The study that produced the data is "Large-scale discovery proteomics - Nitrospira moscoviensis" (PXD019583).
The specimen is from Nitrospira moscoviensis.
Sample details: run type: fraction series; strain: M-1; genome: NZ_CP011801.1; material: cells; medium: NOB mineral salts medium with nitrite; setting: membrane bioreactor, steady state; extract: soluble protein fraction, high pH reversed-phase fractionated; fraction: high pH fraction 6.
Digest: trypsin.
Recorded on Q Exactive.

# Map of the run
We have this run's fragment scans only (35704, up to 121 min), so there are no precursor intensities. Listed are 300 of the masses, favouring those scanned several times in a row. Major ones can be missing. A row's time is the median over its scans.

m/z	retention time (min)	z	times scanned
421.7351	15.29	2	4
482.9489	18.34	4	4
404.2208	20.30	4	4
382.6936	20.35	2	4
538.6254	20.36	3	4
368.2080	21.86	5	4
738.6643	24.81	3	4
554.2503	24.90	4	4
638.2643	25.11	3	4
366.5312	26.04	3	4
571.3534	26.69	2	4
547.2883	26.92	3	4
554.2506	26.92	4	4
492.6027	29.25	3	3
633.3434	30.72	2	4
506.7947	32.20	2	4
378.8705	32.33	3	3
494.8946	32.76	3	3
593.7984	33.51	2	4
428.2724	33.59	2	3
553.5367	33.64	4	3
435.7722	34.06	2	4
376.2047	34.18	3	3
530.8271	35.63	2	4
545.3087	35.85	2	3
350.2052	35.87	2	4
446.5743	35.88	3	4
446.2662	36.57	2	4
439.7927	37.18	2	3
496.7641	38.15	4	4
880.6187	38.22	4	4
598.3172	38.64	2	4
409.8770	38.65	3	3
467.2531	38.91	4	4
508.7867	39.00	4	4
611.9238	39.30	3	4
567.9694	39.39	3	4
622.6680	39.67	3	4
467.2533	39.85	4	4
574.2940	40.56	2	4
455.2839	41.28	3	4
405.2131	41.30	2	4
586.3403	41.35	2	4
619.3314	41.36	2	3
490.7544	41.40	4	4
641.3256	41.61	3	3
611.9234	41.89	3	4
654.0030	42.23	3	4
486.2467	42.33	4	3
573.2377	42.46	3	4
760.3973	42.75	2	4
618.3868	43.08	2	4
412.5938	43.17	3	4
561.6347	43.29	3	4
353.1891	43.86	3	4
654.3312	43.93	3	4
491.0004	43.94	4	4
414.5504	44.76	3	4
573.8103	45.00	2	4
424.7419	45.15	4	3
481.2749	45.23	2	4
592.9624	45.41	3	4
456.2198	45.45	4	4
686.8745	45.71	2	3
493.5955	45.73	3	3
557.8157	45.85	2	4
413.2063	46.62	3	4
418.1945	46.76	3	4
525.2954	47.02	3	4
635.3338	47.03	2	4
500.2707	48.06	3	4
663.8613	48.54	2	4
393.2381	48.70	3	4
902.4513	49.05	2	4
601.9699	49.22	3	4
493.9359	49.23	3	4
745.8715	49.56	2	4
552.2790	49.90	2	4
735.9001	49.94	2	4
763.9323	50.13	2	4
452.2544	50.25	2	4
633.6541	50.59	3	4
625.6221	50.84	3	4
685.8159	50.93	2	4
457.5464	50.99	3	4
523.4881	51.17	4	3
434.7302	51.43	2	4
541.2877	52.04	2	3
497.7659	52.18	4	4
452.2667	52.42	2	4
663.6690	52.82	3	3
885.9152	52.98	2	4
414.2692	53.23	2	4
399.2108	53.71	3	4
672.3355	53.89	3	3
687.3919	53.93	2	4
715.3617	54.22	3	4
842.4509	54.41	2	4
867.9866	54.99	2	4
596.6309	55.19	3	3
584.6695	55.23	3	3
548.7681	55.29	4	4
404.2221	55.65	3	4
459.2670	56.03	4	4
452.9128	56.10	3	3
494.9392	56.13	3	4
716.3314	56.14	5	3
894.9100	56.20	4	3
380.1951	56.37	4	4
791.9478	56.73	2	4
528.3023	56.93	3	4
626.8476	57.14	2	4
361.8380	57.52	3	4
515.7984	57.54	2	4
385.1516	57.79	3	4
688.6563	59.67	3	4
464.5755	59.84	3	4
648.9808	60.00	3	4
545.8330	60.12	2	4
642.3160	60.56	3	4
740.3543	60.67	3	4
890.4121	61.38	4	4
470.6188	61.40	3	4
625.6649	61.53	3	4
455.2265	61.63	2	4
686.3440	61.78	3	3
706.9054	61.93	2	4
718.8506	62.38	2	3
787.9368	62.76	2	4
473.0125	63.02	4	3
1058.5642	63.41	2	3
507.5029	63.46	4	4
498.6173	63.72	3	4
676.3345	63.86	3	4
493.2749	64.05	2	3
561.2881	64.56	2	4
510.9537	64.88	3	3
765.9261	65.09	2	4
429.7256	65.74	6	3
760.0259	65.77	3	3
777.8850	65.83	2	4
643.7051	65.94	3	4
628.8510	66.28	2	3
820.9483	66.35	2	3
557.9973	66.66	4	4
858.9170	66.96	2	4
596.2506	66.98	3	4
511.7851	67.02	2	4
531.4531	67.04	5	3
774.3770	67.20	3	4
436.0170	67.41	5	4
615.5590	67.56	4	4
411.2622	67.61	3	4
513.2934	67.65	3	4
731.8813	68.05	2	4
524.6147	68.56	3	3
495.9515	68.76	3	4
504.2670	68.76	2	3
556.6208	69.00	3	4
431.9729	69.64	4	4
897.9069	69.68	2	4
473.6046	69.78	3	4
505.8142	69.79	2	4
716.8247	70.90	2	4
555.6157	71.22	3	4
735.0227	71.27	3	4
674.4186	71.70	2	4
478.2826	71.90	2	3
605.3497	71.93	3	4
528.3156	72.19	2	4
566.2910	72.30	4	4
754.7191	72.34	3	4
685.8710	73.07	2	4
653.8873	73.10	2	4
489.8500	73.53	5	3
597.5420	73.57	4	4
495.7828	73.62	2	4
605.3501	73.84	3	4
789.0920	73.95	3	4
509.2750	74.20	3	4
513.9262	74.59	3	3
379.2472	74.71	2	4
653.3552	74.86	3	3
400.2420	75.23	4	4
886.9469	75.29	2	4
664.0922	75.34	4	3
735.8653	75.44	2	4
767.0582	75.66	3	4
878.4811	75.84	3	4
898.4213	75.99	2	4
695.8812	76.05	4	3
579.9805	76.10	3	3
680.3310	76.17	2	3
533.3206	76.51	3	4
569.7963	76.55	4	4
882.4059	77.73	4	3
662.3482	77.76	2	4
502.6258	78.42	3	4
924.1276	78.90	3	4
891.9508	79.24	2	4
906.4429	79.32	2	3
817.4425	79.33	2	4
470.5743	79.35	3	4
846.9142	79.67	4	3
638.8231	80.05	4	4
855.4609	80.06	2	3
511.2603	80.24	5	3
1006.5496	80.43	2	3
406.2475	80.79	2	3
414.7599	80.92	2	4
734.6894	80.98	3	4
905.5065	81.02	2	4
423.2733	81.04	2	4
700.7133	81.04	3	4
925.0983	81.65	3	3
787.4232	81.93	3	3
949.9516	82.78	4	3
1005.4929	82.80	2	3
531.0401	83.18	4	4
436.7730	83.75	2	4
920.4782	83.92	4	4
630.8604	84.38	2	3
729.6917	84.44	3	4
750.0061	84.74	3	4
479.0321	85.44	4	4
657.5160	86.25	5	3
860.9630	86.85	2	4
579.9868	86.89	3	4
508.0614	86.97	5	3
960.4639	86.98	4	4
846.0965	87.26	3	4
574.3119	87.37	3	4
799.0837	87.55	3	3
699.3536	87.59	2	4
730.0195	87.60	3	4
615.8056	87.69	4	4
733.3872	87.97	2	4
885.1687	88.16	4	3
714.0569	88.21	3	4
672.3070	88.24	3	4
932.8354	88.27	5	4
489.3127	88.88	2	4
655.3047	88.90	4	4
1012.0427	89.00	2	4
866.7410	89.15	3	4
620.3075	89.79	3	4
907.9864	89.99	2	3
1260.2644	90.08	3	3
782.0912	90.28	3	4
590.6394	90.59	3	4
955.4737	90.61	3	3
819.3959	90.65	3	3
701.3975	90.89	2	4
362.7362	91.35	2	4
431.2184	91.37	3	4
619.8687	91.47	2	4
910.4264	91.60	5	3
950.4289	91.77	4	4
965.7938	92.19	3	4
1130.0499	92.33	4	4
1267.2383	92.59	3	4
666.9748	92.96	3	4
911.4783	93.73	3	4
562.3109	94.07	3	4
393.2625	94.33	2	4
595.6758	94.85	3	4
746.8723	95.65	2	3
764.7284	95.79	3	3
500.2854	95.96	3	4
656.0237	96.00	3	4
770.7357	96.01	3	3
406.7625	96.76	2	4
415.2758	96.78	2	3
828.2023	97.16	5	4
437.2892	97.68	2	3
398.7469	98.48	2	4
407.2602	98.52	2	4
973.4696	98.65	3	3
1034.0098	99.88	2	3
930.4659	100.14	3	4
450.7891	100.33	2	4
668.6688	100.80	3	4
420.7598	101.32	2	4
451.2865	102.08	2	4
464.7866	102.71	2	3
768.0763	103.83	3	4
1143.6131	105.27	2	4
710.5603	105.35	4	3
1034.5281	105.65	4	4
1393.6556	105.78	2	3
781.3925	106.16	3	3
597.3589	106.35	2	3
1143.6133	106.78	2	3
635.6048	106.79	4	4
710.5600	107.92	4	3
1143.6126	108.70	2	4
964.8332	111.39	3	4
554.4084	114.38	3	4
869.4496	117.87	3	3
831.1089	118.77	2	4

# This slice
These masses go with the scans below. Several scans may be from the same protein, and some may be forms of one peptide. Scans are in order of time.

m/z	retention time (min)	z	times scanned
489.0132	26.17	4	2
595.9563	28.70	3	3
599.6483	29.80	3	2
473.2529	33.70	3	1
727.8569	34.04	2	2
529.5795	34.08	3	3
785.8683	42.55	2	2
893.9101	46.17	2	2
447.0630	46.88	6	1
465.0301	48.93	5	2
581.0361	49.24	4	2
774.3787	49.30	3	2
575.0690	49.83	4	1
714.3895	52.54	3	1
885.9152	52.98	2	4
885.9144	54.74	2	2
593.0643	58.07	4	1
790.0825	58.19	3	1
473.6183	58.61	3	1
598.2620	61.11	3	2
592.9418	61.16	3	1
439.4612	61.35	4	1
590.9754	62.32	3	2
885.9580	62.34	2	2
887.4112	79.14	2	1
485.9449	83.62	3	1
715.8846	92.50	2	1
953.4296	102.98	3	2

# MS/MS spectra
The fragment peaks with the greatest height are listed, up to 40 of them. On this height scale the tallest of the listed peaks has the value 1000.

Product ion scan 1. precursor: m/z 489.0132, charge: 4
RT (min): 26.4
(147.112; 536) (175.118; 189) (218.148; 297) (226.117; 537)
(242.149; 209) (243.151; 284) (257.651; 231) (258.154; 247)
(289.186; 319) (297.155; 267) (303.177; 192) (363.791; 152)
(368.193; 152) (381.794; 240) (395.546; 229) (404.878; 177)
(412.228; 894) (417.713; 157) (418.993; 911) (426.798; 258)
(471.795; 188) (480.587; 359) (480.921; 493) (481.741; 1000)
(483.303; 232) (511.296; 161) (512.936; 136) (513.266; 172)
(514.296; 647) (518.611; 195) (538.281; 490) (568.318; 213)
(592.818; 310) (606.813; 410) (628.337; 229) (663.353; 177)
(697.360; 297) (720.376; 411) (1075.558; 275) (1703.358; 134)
Interpretation: RTPGVGEHQLHINPQAAK, probability 0.99
From: Putative Nitrite oxidoreductase, alpha subunit (NITMOv2_4538, A0A0K2GJY5)
Peak annotations: 481.741 [b9^2], 412.228 [b4], 514.296 [y5], 226.117 [int. PQ], 147.112 [y1], 480.921 [b13^3+i], 538.281 [b10^2], 720.376 [b13^2], 606.813 [b11^2], 480.587 [b13^3], 289.186 [y3], 697.360 [b7], 218.148 [y2], 1075.558 [b10], 297.155 [int. PQA], 258.154 [b2], 483.303 [a5], 257.651 [y5^2], 628.337 [y6], 568.318 [b6], 242.149 [int. QL], 663.353 [b12^2], 404.878 [b11^3], 513.266 [b14^3+i], 511.296 [b5], 417.713 [b8^2], 368.193 [int. PQAA], 512.936 [b14^3]

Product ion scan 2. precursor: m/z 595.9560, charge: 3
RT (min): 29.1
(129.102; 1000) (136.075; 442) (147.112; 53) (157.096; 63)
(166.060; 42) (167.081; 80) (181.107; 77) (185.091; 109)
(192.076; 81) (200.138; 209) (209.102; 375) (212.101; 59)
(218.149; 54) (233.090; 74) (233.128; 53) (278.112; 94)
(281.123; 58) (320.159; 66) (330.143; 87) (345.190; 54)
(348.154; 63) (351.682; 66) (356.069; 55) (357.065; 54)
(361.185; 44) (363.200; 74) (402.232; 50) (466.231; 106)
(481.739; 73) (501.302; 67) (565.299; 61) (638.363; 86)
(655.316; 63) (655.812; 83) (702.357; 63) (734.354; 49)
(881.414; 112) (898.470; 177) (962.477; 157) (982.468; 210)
Interpretation: AKYNPSYPYHVTM(ox)AK, probability 0.99
From: Putative Nitrite oxidoreductase, alpha subunit (NITMOv2_4538, A0A0K2GJY5)
Peak annotations: 129.102 [y1-18], 136.075 [Imm-Y], 200.138 [b2], 898.470 [y8-64], 962.477 [y8], 466.231 [y4], 638.363 [y6-64], 655.812 [y11^2+i], 363.200 [b3], 481.739 [y8^2], 501.302 [y5-64], 351.682 [y6^2], 702.357 [y6], 655.316 [y11^2], 348.154 [y3-17], 565.299 [y5], 218.149 [y2], 345.190 [b3-18], 147.112 [y1], 402.232 [y4-64]

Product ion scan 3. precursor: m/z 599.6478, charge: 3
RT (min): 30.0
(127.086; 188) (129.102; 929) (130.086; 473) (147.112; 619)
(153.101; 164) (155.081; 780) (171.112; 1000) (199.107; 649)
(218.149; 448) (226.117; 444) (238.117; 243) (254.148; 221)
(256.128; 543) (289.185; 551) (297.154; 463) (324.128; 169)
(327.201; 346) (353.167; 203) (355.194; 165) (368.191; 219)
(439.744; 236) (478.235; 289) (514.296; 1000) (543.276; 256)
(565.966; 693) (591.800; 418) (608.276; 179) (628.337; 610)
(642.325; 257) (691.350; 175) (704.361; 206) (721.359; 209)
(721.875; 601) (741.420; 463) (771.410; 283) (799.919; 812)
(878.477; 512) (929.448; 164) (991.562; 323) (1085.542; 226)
Against scan 1, this peptide measures about 156.10 Da lighter. Recurring here: scan 1's y1, y2, y3, y5 and y6. Moved by the same mass, divided by the ion's charge: that scan's b4 to 256.128 (b3 here), b5 to 355.194 (b4 here), b13^2 to 642.325 (b12^2 here).
Interpretation: TPGVGEHQLHINPQAAK, probability 0.99
From: Putative Nitrite oxidoreductase, alpha subunit (NITMOv2_4538, A0A0K2GJY5)
Peak annotations: 514.296 [y5], 171.112 [a2], 129.102 [y1-18], 799.919 [y15^2], 155.081 [int. PG], 565.966 [y16^3], 199.107 [b2], 147.112 [y1], 628.337 [y6], 721.875 [y13^2], 289.185 [y3], 256.128 [b3], 878.477 [y8], 130.086 [y1-17], 297.154 [int. PQA], 741.420 [y7], 218.149 [y2], 226.117 [int. PQ], 327.201 [a4], 991.562 [y9], 771.410 [y14^2], 642.325 [b12^2], 238.117 [b3-18], 439.744 [y8^2], 254.148 [int. PGV], 368.191 [int. PQAA], 127.086 [int. PG-28], 324.128 [int. GEH], 355.194 [b4]

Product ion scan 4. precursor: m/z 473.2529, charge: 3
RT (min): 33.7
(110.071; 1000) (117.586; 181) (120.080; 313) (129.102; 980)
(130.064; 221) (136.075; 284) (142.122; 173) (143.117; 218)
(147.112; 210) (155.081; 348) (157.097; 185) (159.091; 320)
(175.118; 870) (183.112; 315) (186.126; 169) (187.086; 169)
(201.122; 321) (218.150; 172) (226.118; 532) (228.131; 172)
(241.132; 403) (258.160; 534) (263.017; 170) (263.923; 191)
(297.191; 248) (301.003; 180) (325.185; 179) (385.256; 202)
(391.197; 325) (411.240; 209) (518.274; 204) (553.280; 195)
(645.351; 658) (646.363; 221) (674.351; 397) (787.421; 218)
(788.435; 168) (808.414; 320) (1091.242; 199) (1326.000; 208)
Interpretation: WVPGAVYPHHVR, probability 0.85
From: Putative Transposon Tn7 transposition protein TnsB (NITMOv2_4279, A0A0K2GI96)
Peak annotations: 110.071 [Imm-H], 175.118 [y1], 645.351 [y5], 258.160 [a2], 226.118 [int. PGA], 391.197 [int. GAVY], 808.414 [y6], 159.091 [Imm-W], 136.075 [Imm-Y], 411.240 [y3], 518.274 [y9^2], 325.185 [int. VPGA], 228.131 [int. GAV]

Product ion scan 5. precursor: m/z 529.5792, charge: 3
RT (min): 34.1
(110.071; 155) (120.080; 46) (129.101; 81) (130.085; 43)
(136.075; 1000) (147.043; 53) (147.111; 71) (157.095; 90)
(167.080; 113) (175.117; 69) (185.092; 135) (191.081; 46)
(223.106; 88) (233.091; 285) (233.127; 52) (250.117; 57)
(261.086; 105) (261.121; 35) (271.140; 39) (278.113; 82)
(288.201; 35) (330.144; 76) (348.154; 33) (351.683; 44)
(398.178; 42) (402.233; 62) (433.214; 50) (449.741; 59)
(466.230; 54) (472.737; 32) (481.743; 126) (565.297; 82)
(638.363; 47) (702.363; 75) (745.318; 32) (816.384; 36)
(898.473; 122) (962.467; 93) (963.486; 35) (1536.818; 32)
Compared with scan 2, this peptide measures about 199.13 Da lighter. The peaks in common include scan 2's y1, y4, y5, y6, y6^2, y8 and y8^2.
Interpretation: YNPSYPYHVTM(ox)AK, probability 0.99
From: Putative Nitrite oxidoreductase, alpha subunit (NITMOv2_4538, A0A0K2GJY5)
Peak annotations: 136.075 [Imm-Y], 110.071 [Imm-H], 185.092 [int. PS], 481.743 [y8^2], 898.473 [y8-64], 167.080 [int. PS-18], 261.086 [b2-17], 962.467 [y8], 157.095 [int. PS-28], 278.113 [b2], 565.297 [y5], 129.101 [y1-18], 702.363 [y6], 147.111 [y1], 402.233 [y4-64], 449.741 [y8-64^2], 250.117 [a2], 466.230 [y4], 233.127 [int. YP-28], 433.214 [y7^2], 638.363 [y6-64], 351.683 [y6^2], 130.085 [y1-17], 398.178 [int. PYH], 261.121 [int. YP], 348.154 [y3-17], 472.737 [y8-18^2]

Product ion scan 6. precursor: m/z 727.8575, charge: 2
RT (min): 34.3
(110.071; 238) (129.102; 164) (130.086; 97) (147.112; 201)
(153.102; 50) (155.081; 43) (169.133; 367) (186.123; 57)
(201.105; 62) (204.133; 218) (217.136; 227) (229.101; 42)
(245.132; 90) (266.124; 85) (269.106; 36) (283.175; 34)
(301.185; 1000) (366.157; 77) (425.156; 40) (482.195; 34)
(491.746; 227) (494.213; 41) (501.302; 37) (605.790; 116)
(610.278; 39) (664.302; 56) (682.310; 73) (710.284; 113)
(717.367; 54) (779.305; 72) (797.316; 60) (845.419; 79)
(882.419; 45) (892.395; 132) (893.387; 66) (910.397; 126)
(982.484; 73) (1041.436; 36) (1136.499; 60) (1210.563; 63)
Interpretation: LMPMHQTDSLPGK, probability 0.99
From: Putative Nitrite oxidoreductase, alpha subunit (NITMOv2_4538, A0A0K2GJY5)
Peak annotations: 301.185 [y3], 110.071 [Imm-H], 217.136 [a2], 491.746 [y9^2], 204.133 [y2], 147.112 [y1], 129.102 [y1-18], 605.790 [y11^2], 710.284 [int. PMHQTD], 130.086 [y1-17], 245.132 [b2], 266.124 [int. HQ], 845.419 [y8], 366.157 [int. PMH], 982.484 [y9], 1210.563 [y11], 201.105 [int. MP-28], 1136.499 [b10-18], 186.123 [y2-18], 717.367 [y7], 155.081 [int. PG], 229.101 [int. MP], 494.213 [int. PMHQ], 610.278 [b5], 501.302 [y5], 1041.436 [b9], 269.106 [int. MH], 283.175 [y3-18], 482.195 [int. HQTD]

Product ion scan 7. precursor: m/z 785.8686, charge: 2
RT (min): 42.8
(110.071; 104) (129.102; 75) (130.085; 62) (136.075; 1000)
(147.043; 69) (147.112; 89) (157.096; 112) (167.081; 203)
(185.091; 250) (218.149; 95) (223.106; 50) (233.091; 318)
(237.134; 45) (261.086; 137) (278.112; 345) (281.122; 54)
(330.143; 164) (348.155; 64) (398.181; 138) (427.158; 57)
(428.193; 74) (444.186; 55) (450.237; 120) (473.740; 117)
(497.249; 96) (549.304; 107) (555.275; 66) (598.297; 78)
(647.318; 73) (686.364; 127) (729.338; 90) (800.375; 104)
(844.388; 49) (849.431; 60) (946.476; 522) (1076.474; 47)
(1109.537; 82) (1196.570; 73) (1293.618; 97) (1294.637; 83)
Against scan 5, this peptide measures about 15.99 Da lighter. Recurring here: that scan's b2 and y1. Shifted by that mass, divided by the ion's charge: that scan's y4 to 450.237, y5 to 549.304, y6 to 686.364, y8 to 946.476, y8^2 to 473.740.
Interpretation: YNPSYPYHVTMAK, probability 0.99
From: Putative Nitrite oxidoreductase, alpha subunit (NITMOv2_4538, A0A0K2GJY5)
Peak annotations: 136.075 [Imm-Y], 946.476 [y8], 278.112 [b2], 185.091 [int. PS], 167.081 [int. PS-18], 330.143 [int. PSY-18], 398.181 [int. PYH], 261.086 [b2-17], 686.364 [y6], 450.237 [y4], 473.740 [y8^2], 157.096 [int. PS-28], 549.304 [y5], 110.071 [Imm-H], 1293.618 [y11], 497.249 [int. PYHV], 218.149 [y2], 729.338 [int. PYHVTM], 147.112 [y1], 1109.537 [y9], 598.297 [int. PYHVT], 129.102 [y1-18], 647.318 [y11^2], 1196.570 [y10], 555.275 [y9^2], 348.155 [int. PSY], 130.085 [y1-17], 849.431 [y7], 444.186 [b4-18], 237.134 [int. HV]

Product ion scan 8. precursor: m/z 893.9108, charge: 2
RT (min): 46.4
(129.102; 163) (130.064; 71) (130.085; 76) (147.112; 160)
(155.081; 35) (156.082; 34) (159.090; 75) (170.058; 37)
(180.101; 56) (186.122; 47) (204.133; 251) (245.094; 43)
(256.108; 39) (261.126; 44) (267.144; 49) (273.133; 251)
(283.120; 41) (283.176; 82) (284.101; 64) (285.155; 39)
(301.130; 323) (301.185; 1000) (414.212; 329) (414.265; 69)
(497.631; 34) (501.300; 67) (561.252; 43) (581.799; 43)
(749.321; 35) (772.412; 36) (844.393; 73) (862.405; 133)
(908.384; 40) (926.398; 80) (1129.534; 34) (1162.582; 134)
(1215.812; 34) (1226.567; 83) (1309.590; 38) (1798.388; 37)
Against scan 6, this peptide measures about 332.11 Da heavier. The peaks in common include scan 6's y1, y2, y3 and y5.
Interpretation: NWLM(ox)PM(ox)HQTDSLPGK, probability 0.99
From: Putative Nitrite oxidoreductase, alpha subunit (NITMOv2_4538, A0A0K2GJY5)
Peak annotations: 301.185 [y3], 414.212 [b3], 301.130 [b2], 273.133 [a2], 204.133 [y2], 129.102 [y1-18], 147.112 [y1], 1162.582 [y11-64], 1226.567 [y11], 283.176 [y3-18], 130.085 [y1-17], 159.090 [Imm-W], 414.265 [y4], 501.300 [y5], 284.101 [b2-17], 186.122 [y2-18], 261.126 [int. LM(ox)], 245.094 [int. M(ox)P], 561.252 [b4], 283.120 [b2-18], 155.081 [int. PG], 1129.534 [y10]

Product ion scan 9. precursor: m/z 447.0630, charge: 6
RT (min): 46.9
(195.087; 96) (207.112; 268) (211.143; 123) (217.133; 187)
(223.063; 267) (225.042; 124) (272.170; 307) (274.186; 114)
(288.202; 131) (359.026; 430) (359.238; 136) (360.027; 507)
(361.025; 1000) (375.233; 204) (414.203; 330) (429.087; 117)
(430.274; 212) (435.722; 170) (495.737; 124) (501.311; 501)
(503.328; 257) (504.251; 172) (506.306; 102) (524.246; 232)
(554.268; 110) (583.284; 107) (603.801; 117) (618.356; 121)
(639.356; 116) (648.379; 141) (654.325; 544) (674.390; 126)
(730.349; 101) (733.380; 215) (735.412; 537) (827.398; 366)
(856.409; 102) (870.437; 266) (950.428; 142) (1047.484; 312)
Interpretation: PFVRPDDYGIPITAQHHDDKTVR, probability 0.99
From: Putative Nitrite oxidoreductase, alpha subunit (NITMOv2_4538, A0A0K2GJY5)
Peak annotations: 654.325 [y11^2], 827.398 [b7], 414.203 [b7^2], 1047.484 [b9], 870.437 [y7], 503.328 [y4], 524.246 [b9^2], 733.380 [y6], 375.233 [y3], 217.133 [a2], 504.251 [y8^2], 435.722 [y7^2], 495.737 [b8^2], 618.356 [y5], 603.801 [y10^2], 274.186 [y2]

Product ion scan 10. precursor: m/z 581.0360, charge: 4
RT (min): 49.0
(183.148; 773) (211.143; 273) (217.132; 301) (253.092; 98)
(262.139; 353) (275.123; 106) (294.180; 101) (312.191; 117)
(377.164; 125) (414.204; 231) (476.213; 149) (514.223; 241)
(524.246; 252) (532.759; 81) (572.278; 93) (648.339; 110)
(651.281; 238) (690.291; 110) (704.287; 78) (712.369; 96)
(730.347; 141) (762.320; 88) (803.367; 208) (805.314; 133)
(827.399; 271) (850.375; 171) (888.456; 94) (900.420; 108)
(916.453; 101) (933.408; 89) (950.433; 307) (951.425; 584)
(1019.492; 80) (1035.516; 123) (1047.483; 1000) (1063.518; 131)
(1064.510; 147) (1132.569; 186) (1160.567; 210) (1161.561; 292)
Compared with scan 9, this peptide measures about 356.22 Da lighter. Shared peaks include scan 9's b7, b7^2, b9 and b9^2. Moved by the same mass, divided by the ion's charge: scan 9's y5 to 262.139 (y2 here), y6 to 377.164 (y3 here), y7 to 514.223 (y4 here), y11^2 to 476.213 (y8^2 here).
Interpretation: PFVRPDDYGIPITAQHHDDK, probability 0.99
From: Putative Nitrite oxidoreductase, alpha subunit (NITMOv2_4538, A0A0K2GJY5)
Peak annotations: 1047.483 [b9], 183.148 [int. IP-28], 951.425 [y8], 262.139 [y2], 217.132 [a2], 1161.561 [y10], 211.143 [int. IP], 827.399 [b7], 524.246 [b9^2], 514.223 [y4], 651.281 [y5], 414.204 [b7^2], 1160.567 [b10], 1132.569 [a10], 850.375 [y7], 476.213 [y8^2], 1064.510 [y9], 377.164 [y3], 312.191 [int. PIT], 648.339 [int. PITAQH], 275.123 [int. HH], 294.180 [int. PIT-18], 253.092 [int. HD], 712.369 [b6], 572.278 [b10-17^2], 933.408 [y8-18], 762.320 [y6-17], 532.759 [y9^2], 1019.492 [a9]

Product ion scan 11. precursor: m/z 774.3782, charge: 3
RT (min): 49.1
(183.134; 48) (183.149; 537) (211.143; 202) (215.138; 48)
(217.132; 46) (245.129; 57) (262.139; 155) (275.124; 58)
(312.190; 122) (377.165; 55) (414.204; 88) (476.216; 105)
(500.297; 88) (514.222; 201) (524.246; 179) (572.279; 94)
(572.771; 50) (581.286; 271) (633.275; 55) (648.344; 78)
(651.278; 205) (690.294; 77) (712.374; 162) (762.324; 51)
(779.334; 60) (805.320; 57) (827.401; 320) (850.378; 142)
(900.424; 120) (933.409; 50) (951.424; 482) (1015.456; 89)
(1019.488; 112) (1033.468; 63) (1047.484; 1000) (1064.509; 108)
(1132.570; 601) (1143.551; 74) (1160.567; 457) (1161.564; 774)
Same neutral mass as scan 10, in a different charge state and at about the same time. The peaks in common include scan 10's y3, y4, y5, y7, y8, y8^2, y9 and y10.
Interpretation: PFVRPDDYGIPITAQHHDDK, probability 0.99
From: Putative Nitrite oxidoreductase, alpha subunit (NITMOv2_4538, A0A0K2GJY5)
Peak annotations: 1047.484 [b9], 1161.564 [y10], 1132.570 [a10], 183.149 [int. IP-28], 951.424 [y8], 1160.567 [b10], 827.401 [b7], 581.286 [y10^2], 651.278 [y5], 211.143 [int. IP], 514.222 [y4], 524.246 [b9^2], 712.374 [b6], 262.139 [y2], 850.378 [y7], 312.190 [int. PIT], 1019.488 [a9], 1064.509 [y9], 476.216 [y8^2], 572.279 [b10-17^2], 500.297 [b4], 414.204 [b7^2], 648.344 [int. PITAQH], 1143.551 [b10-17], 779.334 [y6], 275.124 [int. HH], 245.129 [b2], 633.275 [y5-18], 377.165 [y3], 933.409 [y8-18], 572.771 [y10-17^2], 215.138 [int. IT], 217.132 [a2]

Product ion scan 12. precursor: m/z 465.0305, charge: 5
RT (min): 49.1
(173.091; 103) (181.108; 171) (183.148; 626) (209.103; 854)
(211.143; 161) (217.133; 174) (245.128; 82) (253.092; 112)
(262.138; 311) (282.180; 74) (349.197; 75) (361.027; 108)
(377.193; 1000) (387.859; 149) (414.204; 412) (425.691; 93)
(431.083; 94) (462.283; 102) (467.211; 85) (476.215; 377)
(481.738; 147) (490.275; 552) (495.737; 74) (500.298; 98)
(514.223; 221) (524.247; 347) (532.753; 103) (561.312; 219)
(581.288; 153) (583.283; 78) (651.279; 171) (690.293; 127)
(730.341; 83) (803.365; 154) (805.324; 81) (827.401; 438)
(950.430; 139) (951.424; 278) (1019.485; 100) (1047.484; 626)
Same neutral mass as scan 10, in a different charge state and at about the same time. Shared peaks include scan 10's b9, b9^2, y2, y4, y5, y8, y8^2 and y9^2.
Interpretation: PFVRPDDYGIPITAQHHDDK, probability 0.99
From: Putative Nitrite oxidoreductase, alpha subunit (NITMOv2_4538, A0A0K2GJY5)
Peak annotations: 1047.484 [b9], 183.148 [int. IP-28], 827.401 [b7], 414.204 [b7^2], 476.215 [y8^2], 524.247 [b9^2], 262.138 [y2], 951.424 [y8], 514.223 [y4], 217.133 [a2], 651.279 [y5], 211.143 [int. IP], 581.288 [y10^2], 387.859 [y10^3], 253.092 [int. HD], 173.091 [int. TA], 532.753 [y9^2], 1019.485 [a9], 500.298 [b4], 425.691 [y7^2], 467.211 [y8-18^2], 245.128 [b2], 495.737 [b8^2]

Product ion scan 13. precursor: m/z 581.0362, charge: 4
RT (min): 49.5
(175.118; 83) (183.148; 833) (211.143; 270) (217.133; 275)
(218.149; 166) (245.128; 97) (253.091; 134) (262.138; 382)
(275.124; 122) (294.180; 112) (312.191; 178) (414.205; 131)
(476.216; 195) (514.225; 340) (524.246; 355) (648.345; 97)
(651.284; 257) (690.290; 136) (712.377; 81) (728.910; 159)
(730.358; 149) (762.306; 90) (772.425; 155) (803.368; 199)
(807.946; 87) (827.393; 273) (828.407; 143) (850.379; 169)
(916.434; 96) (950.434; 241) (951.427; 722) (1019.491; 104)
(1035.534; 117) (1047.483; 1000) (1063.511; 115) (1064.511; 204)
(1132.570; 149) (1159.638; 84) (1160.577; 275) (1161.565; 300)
The same neutral mass as scan 12, in a different charge state and at about the same time. Recurring here: that scan's b7^2, b9, b9^2, y2, y4, y5, y8 and y8^2.
Interpretation: PFVRPDDYGIPITAQHHDDK, probability 0.99
From: Putative Nitrite oxidoreductase, alpha subunit (NITMOv2_4538, A0A0K2GJY5)
Peak annotations: 1047.483 [b9], 183.148 [int. IP-28], 951.427 [y8], 262.138 [y2], 524.246 [b9^2], 514.225 [y4], 1161.565 [y10], 217.133 [a2], 1160.577 [b10], 211.143 [int. IP], 651.284 [y5], 1064.511 [y9], 476.216 [y8^2], 312.191 [int. PIT], 850.379 [y7], 1132.570 [a10], 253.091 [int. HD], 414.205 [b7^2], 275.124 [int. HH], 294.180 [int. PIT-18], 1019.491 [a9], 245.128 [b2], 648.345 [int. PITAQH], 712.377 [b6]

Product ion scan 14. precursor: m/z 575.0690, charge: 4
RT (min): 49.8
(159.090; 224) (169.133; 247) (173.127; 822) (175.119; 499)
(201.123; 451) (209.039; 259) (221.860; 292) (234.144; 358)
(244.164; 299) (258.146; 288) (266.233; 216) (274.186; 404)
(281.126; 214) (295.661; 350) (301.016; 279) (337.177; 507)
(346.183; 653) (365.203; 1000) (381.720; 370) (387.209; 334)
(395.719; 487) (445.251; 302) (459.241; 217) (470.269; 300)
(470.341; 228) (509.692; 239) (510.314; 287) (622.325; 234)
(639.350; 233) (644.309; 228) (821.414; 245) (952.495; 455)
Interpretation: RAHPQTVVVGLSVNQAEHVVR selected as M+1, probability 0.99
From: Histidine kinase (NITMOv2_2557, A0A0K2GDE2)
Peak annotations: 365.203 [b3], 173.127 [int. TV-28], 346.183 [b6^2], 337.177 [b6-18^2], 175.119 [y1], 395.719 [b7^2], 952.495 [y8], 201.123 [int. TV], 274.186 [y2], 295.661 [b5^2], 387.209 [b7-17^2], 445.251 [b8^2], 258.146 [int. GLS], 510.314 [y4], 821.414 [y7-17], 622.325 [y5-17], 639.350 [y5]

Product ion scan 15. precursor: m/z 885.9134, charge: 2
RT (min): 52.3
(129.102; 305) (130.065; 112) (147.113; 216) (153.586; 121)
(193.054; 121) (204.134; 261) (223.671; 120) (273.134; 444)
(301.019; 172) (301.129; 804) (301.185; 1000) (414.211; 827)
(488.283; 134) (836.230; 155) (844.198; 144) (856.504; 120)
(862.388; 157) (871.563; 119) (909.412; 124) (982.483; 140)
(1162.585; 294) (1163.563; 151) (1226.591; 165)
Against scan 8, this peptide measures about 15.99 Da lighter. Shared peaks include that scan's b2, b3, y1, y2, y3 and y11.
Interpretation: NWLMPM(ox)HQTDSLPGK, probability 0.95
From: Putative Nitrite oxidoreductase, alpha subunit (NITMOv2_4538, A0A0K2GJY5)
Peak annotations: 301.185 [y3], 414.211 [b3], 301.129 [b2], 273.134 [a2], 129.102 [y1-18], 1162.585 [y11-64], 204.134 [y2], 147.113 [y1], 1226.591 [y11], 982.483 [y9]

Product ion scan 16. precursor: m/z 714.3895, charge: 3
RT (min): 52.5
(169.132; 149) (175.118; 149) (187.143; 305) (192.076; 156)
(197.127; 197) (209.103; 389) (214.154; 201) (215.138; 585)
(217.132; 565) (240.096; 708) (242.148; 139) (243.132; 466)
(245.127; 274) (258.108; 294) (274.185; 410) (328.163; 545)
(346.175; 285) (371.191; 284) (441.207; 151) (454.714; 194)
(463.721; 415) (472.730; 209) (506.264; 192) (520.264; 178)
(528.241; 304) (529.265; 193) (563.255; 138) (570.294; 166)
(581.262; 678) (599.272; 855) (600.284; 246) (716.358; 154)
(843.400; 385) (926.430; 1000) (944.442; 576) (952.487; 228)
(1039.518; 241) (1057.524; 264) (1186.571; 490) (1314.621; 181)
Interpretation: AHPQTVVVGLSVNQAEHVVR selected as M+1, probability 0.50
From: Histidine kinase (NITMOv2_2557, A0A0K2GDE2), if the peptide is right
Peak annotations: 274.185 [y2], 209.103 [b2], 952.487 [y8], 175.118 [y1]

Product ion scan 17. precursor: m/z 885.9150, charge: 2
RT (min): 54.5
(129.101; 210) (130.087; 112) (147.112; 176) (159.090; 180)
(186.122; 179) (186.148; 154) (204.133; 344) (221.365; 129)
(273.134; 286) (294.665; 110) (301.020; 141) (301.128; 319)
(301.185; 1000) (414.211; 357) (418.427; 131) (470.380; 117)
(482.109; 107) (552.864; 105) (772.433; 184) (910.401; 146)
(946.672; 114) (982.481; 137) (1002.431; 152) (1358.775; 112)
Same precursor as scan 15, but 2 min later. The peaks in common include scan 15's b2, b3, y1, y2, y3 and y9.
Interpretation: NWLMPM(ox)HQTDSLPGK, probability 0.50 / NWLM(ox)PMHQTDSLPGK, probability 0.35
From: Putative Nitrite oxidoreductase, alpha subunit (NITMOv2_4538, A0A0K2GJY5)
Peak annotations, taking the likeliest candidate: 301.185 [y3], 414.211 [b3], 204.133 [y2], 301.128 [b2], 273.134 [a2], 129.101 [y1-18], 159.090 [Imm-W], 186.122 [y2-18], 147.112 [y1], 982.481 [y9], 130.087 [y1-17]

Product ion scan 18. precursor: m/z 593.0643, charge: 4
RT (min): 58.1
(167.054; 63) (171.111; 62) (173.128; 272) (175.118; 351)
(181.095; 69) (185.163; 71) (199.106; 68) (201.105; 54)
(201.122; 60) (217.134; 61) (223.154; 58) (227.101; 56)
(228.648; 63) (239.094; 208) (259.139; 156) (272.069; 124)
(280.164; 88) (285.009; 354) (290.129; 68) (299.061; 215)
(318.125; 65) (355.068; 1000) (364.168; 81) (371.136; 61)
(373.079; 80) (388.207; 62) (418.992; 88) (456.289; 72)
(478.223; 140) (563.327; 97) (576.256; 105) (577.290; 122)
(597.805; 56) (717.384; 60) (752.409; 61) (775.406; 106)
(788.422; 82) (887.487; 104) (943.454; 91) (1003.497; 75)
Interpretation: SLPEHADVLVLHISAAHVSSER selected as M+2, probability 0.60
From: Histidine kinase (NITMOv2_2557, A0A0K2GDE2), if the peptide is right
Peak annotations: 175.118 [y1], 173.128 [a2], 478.223 [y4], 577.290 [y5], 943.454 [y9], 280.164 [b3-18], 201.122 [b2]

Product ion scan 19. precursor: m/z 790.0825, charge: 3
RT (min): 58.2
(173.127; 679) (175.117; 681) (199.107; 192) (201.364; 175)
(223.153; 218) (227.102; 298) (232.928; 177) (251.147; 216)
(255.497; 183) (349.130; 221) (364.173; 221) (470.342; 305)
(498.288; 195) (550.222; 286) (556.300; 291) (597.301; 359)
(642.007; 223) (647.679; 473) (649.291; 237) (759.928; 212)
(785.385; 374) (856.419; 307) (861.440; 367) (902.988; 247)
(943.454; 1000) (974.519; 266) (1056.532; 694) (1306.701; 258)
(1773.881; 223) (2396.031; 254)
Interpretation: SLPEHADVLVLHISAAHVSSER selected as M+1, probability 0.90
From: Histidine kinase (NITMOv2_2557, A0A0K2GDE2)
Peak annotations: 943.454 [y9], 1056.532 [y10], 175.117 [y1], 173.127 [a2], 785.385 [y7], 597.301 [y11^2], 856.419 [y8], 227.102 [int. PE], 550.222 [int. PEHAD], 649.291 [int. PEHADV], 223.153 [int. LH-28], 251.147 [int. LH], 759.928 [y14^2], 199.107 [int. PE-28]

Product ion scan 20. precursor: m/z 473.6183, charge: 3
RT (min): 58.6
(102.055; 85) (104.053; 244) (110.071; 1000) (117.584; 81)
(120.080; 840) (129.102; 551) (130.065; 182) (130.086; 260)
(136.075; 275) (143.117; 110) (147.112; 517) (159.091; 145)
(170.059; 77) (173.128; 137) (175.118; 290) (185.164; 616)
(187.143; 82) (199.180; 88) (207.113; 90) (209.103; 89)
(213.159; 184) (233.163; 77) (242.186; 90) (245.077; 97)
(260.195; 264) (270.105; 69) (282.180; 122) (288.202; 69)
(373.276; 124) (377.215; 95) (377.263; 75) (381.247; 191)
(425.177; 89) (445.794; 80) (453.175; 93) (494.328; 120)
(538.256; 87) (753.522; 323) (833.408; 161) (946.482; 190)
Interpretation: VLDEAHPALVLLK selected as M+1, probability 0.99
From: Histidine kinase (NITMOv2_2557, A0A0K2GDE2)
Peak annotations: 110.071 [Imm-H], 185.164 [a2], 129.102 [y1-18], 147.112 [y1], 753.522 [y7], 260.195 [y2], 130.086 [y1-17], 381.247 [int. PALV], 946.482 [b9], 213.159 [b2], 833.408 [b8], 373.276 [y3], 282.180 [int. PAL], 494.328 [int. PALVL], 245.077 [int. DE], 242.186 [y2-18], 209.103 [int. AH], 102.055 [Imm-E], 187.143 [y3^2], 445.794 [y8^2], 377.263 [y7^2]

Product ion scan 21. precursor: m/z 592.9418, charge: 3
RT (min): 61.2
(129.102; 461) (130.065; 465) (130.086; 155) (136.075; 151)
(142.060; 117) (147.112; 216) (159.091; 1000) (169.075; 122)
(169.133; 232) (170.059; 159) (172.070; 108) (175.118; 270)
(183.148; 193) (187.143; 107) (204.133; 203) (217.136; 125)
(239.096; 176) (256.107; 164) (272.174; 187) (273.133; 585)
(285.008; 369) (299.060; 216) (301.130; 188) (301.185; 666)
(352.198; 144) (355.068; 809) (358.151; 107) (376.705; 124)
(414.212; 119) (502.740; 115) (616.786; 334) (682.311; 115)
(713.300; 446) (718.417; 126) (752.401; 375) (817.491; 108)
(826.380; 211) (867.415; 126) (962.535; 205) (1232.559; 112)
Relative to scan 15, the neutral mass is about 5.99 Da heavier. The peaks in common include that scan's b2, b3, y1, y2 and y3. Shifted by that mass: scan 15's y11 to 1232.559.
Interpretation: NWLMPMHQTDSLPGK + a sodium ion in place of a proton (+21.982 Da) (site open), probability 0.90
From: Putative Nitrite oxidoreductase, alpha subunit (NITMOv2_4538, A0A0K2GJY5)
Peak annotations: 159.091 [Imm-W], 301.185 [y3], 273.133 [a2], 129.102 [y1-18], 616.786 [y11^2], 147.112 [y1], 204.133 [y2], 301.130 [b2], 130.086 [y1-17], 867.415 [y8], 414.212 [b3], 682.311 [y12^2], 502.740 [y9^2], 1232.559 [y11]

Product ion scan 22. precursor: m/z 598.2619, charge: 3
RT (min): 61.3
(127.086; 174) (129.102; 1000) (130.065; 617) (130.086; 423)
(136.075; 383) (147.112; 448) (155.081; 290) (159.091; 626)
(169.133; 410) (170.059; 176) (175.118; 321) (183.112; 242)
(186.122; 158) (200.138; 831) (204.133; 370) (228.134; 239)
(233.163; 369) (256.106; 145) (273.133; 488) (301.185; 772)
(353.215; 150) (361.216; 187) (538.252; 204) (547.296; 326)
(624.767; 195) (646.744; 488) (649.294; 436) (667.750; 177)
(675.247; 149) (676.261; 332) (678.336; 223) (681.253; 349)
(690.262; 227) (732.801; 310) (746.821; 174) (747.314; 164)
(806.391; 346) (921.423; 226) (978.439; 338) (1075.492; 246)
Relative to scan 8, this peptide measures about 5.96 Da heavier. Shared peaks include scan 8's y1, y2 and y3.
Interpretation: NWLMPMHQTDSLPGK + a calcium ion in place of two protons (+37.947 Da) (site open), probability 0.90
From: Putative Nitrite oxidoreductase, alpha subunit (NITMOv2_4538, A0A0K2GJY5)
Peak annotations: 129.102 [y1-18], 301.185 [y3], 159.091 [Imm-W], 646.744 [b10^2], 273.133 [a2], 147.112 [y1], 130.086 [y1-17], 204.133 [y2], 681.253 [b11-18^2], 690.262 [b11^2], 624.767 [y11^2], 746.821 [y13^2], 186.122 [y2-18]

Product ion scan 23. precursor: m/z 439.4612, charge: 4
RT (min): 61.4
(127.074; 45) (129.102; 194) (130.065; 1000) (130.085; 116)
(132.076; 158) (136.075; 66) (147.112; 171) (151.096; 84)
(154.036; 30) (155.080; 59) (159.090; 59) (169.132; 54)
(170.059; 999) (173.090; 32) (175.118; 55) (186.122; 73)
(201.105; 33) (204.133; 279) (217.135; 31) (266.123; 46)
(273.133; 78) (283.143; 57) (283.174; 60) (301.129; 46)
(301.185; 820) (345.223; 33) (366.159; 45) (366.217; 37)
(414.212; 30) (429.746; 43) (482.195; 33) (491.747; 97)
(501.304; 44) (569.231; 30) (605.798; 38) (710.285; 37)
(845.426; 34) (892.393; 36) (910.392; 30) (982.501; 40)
Against scan 15, this peptide measures about 16.00 Da lighter. Recurring here: scan 15's b2, b3, y1, y2, y3 and y9.
Interpretation: NWLMPMHQTDSLPGK, probability 0.99
From: Putative Nitrite oxidoreductase, alpha subunit (NITMOv2_4538, A0A0K2GJY5)
Peak annotations: 301.185 [y3], 204.133 [y2], 129.102 [y1-18], 147.112 [y1], 130.085 [y1-17], 491.747 [y9^2], 151.096 [y3^2], 273.133 [a2], 186.122 [y2-18], 283.174 [y3-18], 159.090 [Imm-W], 301.129 [b2], 366.159 [int. PMH], 501.304 [y5], 982.501 [y9], 605.798 [y11^2], 710.285 [int. PMHQTD], 892.393 [b7-18], 845.426 [y8], 482.195 [int. HQTD], 414.212 [b3], 910.392 [b7]

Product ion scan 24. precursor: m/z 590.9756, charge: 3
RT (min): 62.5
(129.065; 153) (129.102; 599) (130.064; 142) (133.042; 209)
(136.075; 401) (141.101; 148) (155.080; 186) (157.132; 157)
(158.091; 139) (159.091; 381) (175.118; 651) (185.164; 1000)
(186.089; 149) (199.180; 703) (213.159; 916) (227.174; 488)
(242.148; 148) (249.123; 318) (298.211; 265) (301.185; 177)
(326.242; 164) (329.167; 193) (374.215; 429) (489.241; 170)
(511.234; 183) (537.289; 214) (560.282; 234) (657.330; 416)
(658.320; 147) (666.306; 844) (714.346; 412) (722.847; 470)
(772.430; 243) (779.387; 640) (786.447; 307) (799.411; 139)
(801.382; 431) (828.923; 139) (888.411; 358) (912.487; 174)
Interpretation: ILALGAAC(cam)LSSGPADAQR, probability 0.99
From: Uncharacterized protein (NITMOv2_2063, A0A0K2GC07)
Peak annotations: 199.180 [a2], 175.118 [y1], 227.174 [b2], 801.382 [y8], 374.215 [y3], 657.330 [y6], 714.346 [y7], 888.411 [y9], 298.211 [b3], 560.282 [y5], 133.042 [Imm-C(cam)], 329.167 [y6^2], 489.241 [y4], 242.148 [int. ALG], 158.091 [y1-17]

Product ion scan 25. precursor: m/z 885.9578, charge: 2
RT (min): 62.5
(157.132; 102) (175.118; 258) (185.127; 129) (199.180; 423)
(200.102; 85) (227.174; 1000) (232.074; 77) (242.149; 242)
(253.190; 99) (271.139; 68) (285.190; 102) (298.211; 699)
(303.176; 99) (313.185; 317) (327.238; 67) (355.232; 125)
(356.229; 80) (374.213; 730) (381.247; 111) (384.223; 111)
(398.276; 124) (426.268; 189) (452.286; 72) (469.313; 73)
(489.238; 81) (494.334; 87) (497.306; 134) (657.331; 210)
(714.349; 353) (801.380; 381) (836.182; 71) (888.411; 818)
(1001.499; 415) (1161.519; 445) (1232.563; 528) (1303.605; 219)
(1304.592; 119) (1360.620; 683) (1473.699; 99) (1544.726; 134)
The same neutral mass as scan 24, in a different charge state and at about the same time. Recurring here: scan 24's b3, y1, y3, y4, y6, y7, y8 and y9.
Interpretation: ILALGAAC(cam)LSSGPADAQR, probability 0.99
From: Uncharacterized protein (NITMOv2_2063, A0A0K2GC07)
Peak annotations: 227.174 [b2], 888.411 [y9], 374.213 [y3], 298.211 [b3], 1360.620 [y14], 1232.563 [y12], 1161.519 [y11], 199.180 [a2], 1001.499 [y10], 801.380 [y8], 714.349 [y7], 313.185 [int. ALGA], 175.118 [y1], 242.149 [int. ALG], 1303.605 [y13], 657.331 [y6], 185.127 [int. LA], 355.232 [int. LALG], 157.132 [int. LA-28], 303.176 [y2], 1473.699 [y15], 200.102 [int. AQ], 489.238 [y4], 232.074 [int. AC(cam)]

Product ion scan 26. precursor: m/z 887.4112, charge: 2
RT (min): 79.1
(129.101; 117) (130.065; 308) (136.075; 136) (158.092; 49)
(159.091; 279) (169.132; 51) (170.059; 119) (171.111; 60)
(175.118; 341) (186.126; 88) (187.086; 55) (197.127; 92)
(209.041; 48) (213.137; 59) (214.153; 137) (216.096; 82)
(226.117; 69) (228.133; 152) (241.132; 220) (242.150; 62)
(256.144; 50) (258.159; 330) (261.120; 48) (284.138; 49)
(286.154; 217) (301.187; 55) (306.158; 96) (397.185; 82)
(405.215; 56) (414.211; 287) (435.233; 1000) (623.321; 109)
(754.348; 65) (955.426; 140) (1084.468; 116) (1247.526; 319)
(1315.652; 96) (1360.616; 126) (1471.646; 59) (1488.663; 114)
Interpretation: WVQIYESNFGDPYR, probability 0.99
From: Putative Nitrite oxidoreductase, alpha subunit (NITMOv2_4538, A0A0K2GJY5)
Peak annotations: 435.233 [y3], 175.118 [y1], 258.159 [a2], 1247.526 [y10], 414.211 [b3], 159.091 [Imm-W], 286.154 [b2], 228.133 [int. VQ], 955.426 [y8], 214.153 [int. QI-28], 136.075 [Imm-Y], 1360.616 [y11], 1084.468 [y9], 1488.663 [y12], 397.185 [b3-17], 754.348 [y6], 242.150 [int. QI], 1471.646 [y12-17], 158.092 [y1-17], 261.120 [int. PY]

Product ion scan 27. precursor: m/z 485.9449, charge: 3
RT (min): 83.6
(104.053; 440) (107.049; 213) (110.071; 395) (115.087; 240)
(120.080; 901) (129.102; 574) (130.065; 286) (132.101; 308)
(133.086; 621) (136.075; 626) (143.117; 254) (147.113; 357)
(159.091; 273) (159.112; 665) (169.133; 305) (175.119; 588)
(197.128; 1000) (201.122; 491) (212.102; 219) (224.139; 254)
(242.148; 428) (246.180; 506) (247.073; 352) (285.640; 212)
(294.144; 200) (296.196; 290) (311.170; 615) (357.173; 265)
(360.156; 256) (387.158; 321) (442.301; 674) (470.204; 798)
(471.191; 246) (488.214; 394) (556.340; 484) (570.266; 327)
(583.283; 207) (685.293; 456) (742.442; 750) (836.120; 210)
Interpretation: QLMDILSVNPVVK, probability 0.99
From: Uncharacterized protein (NITMOv2_2063, A0A0K2GC07)
Peak annotations: 470.204 [b4-18], 742.442 [y7], 442.301 [y4], 311.170 [int. VNP], 129.102 [y1-18], 246.180 [y2], 556.340 [y5], 104.053 [Imm-M], 242.148 [b2], 488.214 [b4], 147.113 [y1], 296.196 [int. PVV], 360.156 [int. LMD], 224.139 [b2-18], 471.191 [b4-17], 583.283 [b5-18]

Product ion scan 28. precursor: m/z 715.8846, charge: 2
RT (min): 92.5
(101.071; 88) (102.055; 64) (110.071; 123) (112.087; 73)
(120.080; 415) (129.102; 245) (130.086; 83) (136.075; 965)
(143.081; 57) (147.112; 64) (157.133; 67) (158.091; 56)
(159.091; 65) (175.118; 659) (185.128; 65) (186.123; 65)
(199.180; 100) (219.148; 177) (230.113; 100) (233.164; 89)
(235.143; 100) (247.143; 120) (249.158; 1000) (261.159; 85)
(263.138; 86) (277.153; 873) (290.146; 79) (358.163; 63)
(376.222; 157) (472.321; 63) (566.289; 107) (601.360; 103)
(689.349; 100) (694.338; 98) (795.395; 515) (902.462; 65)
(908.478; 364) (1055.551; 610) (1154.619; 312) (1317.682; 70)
Interpretation: LYVFLTQYLDR, probability 0.99
From: Uncharacterized protein (NITMOv2_2063, A0A0K2GC07)
Peak annotations: 249.158 [a2], 136.075 [Imm-Y], 277.153 [b2], 175.118 [y1], 1055.551 [y8], 795.395 [y6], 120.080 [Imm-F], 908.478 [y7], 1154.619 [y9], 219.148 [int. VF-28], 376.222 [b3], 247.143 [int. VF], 566.289 [y4], 230.113 [int. TQ], 235.143 [int. YV-28], 233.164 [int. FL-28], 101.071 [Imm-Q], 263.138 [int. YV], 261.159 [int. FL], 290.146 [y2], 112.087 [Imm-R-17], 1317.682 [y10], 158.091 [y1-17]

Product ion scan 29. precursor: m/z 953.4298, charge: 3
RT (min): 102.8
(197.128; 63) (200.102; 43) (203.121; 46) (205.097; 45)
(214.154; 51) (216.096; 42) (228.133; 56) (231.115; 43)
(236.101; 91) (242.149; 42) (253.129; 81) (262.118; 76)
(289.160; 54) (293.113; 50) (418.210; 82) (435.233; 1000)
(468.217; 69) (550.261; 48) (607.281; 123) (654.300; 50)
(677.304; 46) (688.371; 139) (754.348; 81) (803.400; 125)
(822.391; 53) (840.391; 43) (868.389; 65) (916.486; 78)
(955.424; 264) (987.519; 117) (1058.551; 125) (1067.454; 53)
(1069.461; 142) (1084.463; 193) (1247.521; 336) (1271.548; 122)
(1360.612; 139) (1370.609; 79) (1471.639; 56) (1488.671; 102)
Relative to scan 26, the neutral mass is about 1084.46 Da heavier. Shared peaks include that scan's y3, y6, y8, y9, y10, y11 and y12. Shifted by that mass: scan 26's b2 to 1370.609 (b11 here).
Interpretation: VHSQW(diox)SVNDWVQIYESNFGDPYR, probability 0.55 / VHSQWSVNDW(diox)VQIYESNFGDPYR, probability 0.25
From: Putative Nitrite oxidoreductase, alpha subunit (NITMOv2_4538, A0A0K2GJY5), if the peptide is right
Peak annotations, taking the likeliest candidate: 435.233 [y3], 1247.521 [y10], 955.424 [y8], 1084.463 [y9], 1360.612 [y11], 607.281 [y5], 1271.548 [b10], 1488.671 [y12], 418.210 [y3-17], 754.348 [y6], 1370.609 [b11], 262.118 [int. NF], 868.389 [y7], 228.133 [int. VQ], 1471.639 [y12-17], 1067.454 [b9-18], 214.154 [int. QI-28], 293.113 [int. YE], 550.261 [y4], 205.097 [int. FG], 242.149 [int. QI], 216.096 [int. SQ]

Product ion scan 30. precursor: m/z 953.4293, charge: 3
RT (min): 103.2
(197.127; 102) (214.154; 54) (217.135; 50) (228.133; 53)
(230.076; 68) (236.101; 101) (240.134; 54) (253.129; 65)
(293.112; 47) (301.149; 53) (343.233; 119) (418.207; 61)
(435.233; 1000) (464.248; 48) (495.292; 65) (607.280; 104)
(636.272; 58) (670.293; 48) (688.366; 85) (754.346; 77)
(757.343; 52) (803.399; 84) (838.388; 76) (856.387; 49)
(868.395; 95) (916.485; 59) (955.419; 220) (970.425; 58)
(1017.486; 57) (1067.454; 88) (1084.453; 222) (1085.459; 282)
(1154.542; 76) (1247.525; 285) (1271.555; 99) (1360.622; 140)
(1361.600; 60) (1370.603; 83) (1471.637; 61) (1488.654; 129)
Against scan 26, the neutral mass is about 1084.46 Da heavier. Shared peaks include scan 26's y3, y6, y8, y9, y10, y11 and y12. Shifted by that mass: that scan's b2 to 1370.603 (b11 here).
Interpretation: VHSQW(diox)SVNDWVQIYESNFGDPYR, probability 0.80
From: Putative Nitrite oxidoreductase, alpha subunit (NITMOv2_4538, A0A0K2GJY5), if the peptide is right
Peak annotations: 435.233 [y3], 1247.525 [y10], 1085.459 [b9], 1084.453 [y9], 955.419 [y8], 1360.622 [y11], 1488.654 [y12], 607.280 [y5], 1271.555 [b10], 868.395 [y7], 1067.454 [b9-18], 1370.603 [b11], 754.346 [y6], 838.388 [b7-18], 230.076 [int. ND], 418.207 [y3-17], 1471.637 [y12-17], 970.425 [b8], 636.272 [b10^2], 228.133 [int. VQ], 301.149 [int. SVN], 856.387 [b7], 670.293 [b5], 293.112 [int. YE]

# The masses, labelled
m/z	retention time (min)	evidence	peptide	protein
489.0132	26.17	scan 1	RTPGVGEHQLHINPQAAK	Putative Nitrite oxidoreductase, alpha subunit (A0A0K2GJY5)
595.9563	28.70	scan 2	AKYNPSYPYHVTM(ox)AK	Putative Nitrite oxidoreductase, alpha subunit (A0A0K2GJY5)
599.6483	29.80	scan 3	TPGVGEHQLHINPQAAK	Putative Nitrite oxidoreductase, alpha subunit (A0A0K2GJY5)
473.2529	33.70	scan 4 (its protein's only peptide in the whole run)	WVPGAVYPHHVR	Putative Transposon Tn7 transposition protein TnsB (A0A0K2GI96) (rests on one peptide)
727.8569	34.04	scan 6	LMPMHQTDSLPGK	Putative Nitrite oxidoreductase, alpha subunit (A0A0K2GJY5)
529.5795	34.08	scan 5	YNPSYPYHVTM(ox)AK	Putative Nitrite oxidoreductase, alpha subunit (A0A0K2GJY5)
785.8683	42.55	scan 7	YNPSYPYHVTMAK	Putative Nitrite oxidoreductase, alpha subunit (A0A0K2GJY5)
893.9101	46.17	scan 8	NWLM(ox)PM(ox)HQTDSLPGK	Putative Nitrite oxidoreductase, alpha subunit (A0A0K2GJY5)
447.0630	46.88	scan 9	PFVRPDDYGIPITAQHHDDKTVR	Putative Nitrite oxidoreductase, alpha subunit (A0A0K2GJY5)
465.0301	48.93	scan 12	PFVRPDDYGIPITAQHHDDK	Putative Nitrite oxidoreductase, alpha subunit (A0A0K2GJY5)
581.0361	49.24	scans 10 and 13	PFVRPDDYGIPITAQHHDDK	Putative Nitrite oxidoreductase, alpha subunit (A0A0K2GJY5)
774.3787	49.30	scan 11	PFVRPDDYGIPITAQHHDDK	Putative Nitrite oxidoreductase, alpha subunit (A0A0K2GJY5)
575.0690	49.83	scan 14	RAHPQTVVVGLSVNQAEHVVR selected as M+1	Histidine kinase (A0A0K2GDE2)
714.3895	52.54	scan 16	AHPQTVVVGLSVNQAEHVVR selected as M+1 (only a guess)	Histidine kinase (A0A0K2GDE2), if the peptide is right
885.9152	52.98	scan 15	NWLMPM(ox)HQTDSLPGK	Putative Nitrite oxidoreductase, alpha subunit (A0A0K2GJY5)
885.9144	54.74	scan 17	NWLMPM(ox)HQTDSLPGK (site uncertain)	Putative Nitrite oxidoreductase, alpha subunit (A0A0K2GJY5)
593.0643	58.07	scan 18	SLPEHADVLVLHISAAHVSSER selected as M+2 (uncertain)	Histidine kinase (A0A0K2GDE2), if the peptide is right
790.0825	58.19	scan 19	SLPEHADVLVLHISAAHVSSER selected as M+1	Histidine kinase (A0A0K2GDE2)
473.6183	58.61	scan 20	VLDEAHPALVLLK selected as M+1	Histidine kinase (A0A0K2GDE2)
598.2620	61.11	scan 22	NWLMPMHQTDSLPGK, carrying a calcium ion in place of two protons (+37.947 Da) at an undetermined site	Putative Nitrite oxidoreductase, alpha subunit (A0A0K2GJY5)
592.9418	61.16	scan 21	NWLMPMHQTDSLPGK and a sodium ion in place of a proton (+21.982 Da), position not fixed by the fragments	Putative Nitrite oxidoreductase, alpha subunit (A0A0K2GJY5)
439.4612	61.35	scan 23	NWLMPMHQTDSLPGK	Putative Nitrite oxidoreductase, alpha subunit (A0A0K2GJY5)
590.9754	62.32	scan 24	ILALGAAC(cam)LSSGPADAQR	Uncharacterized protein (A0A0K2GC07)
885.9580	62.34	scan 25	ILALGAAC(cam)LSSGPADAQR	Uncharacterized protein (A0A0K2GC07)
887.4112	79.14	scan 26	WVQIYESNFGDPYR	Putative Nitrite oxidoreductase, alpha subunit (A0A0K2GJY5)
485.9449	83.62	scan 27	QLMDILSVNPVVK	Uncharacterized protein (A0A0K2GC07)
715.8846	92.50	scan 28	LYVFLTQYLDR	Uncharacterized protein (A0A0K2GC07)
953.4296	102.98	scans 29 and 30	VHSQW(diox)SVNDWVQIYESNFGDPYR (uncertain)	Putative Nitrite oxidoreductase, alpha subunit (A0A0K2GJY5), if the peptide is right

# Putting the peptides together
- Scans 1, 2, 3, 5, 6, 7, 8, 9, 10, 11, 12, 13, 15, 17, 21, 22, 23 and 26: 9 peptides of Putative Nitrite oxidoreductase, alpha subunit (NITMOv2_4538, A0A0K2GJY5). These scans cover residues 862-884, 927-940, 944-961, 1001-1015 and 1059-1073 of its 1145 residues. Scans 29 and 30 may belong here too.
- Scans 14, 19 and 20: 3 peptides of Histidine kinase (NITMOv2_2557, A0A0K2GDE2). These scans cover residues 44-56, 73-94 and 919-939 of its 972 residues. Scans 16 and 18 may belong here too.
- Scans 24, 25, 27 and 28: 3 peptides of Uncharacterized protein (NITMOv2_2063, A0A0K2GC07). These scans cover residues 18-28, 53-65 and 75-92 of its 121 residues.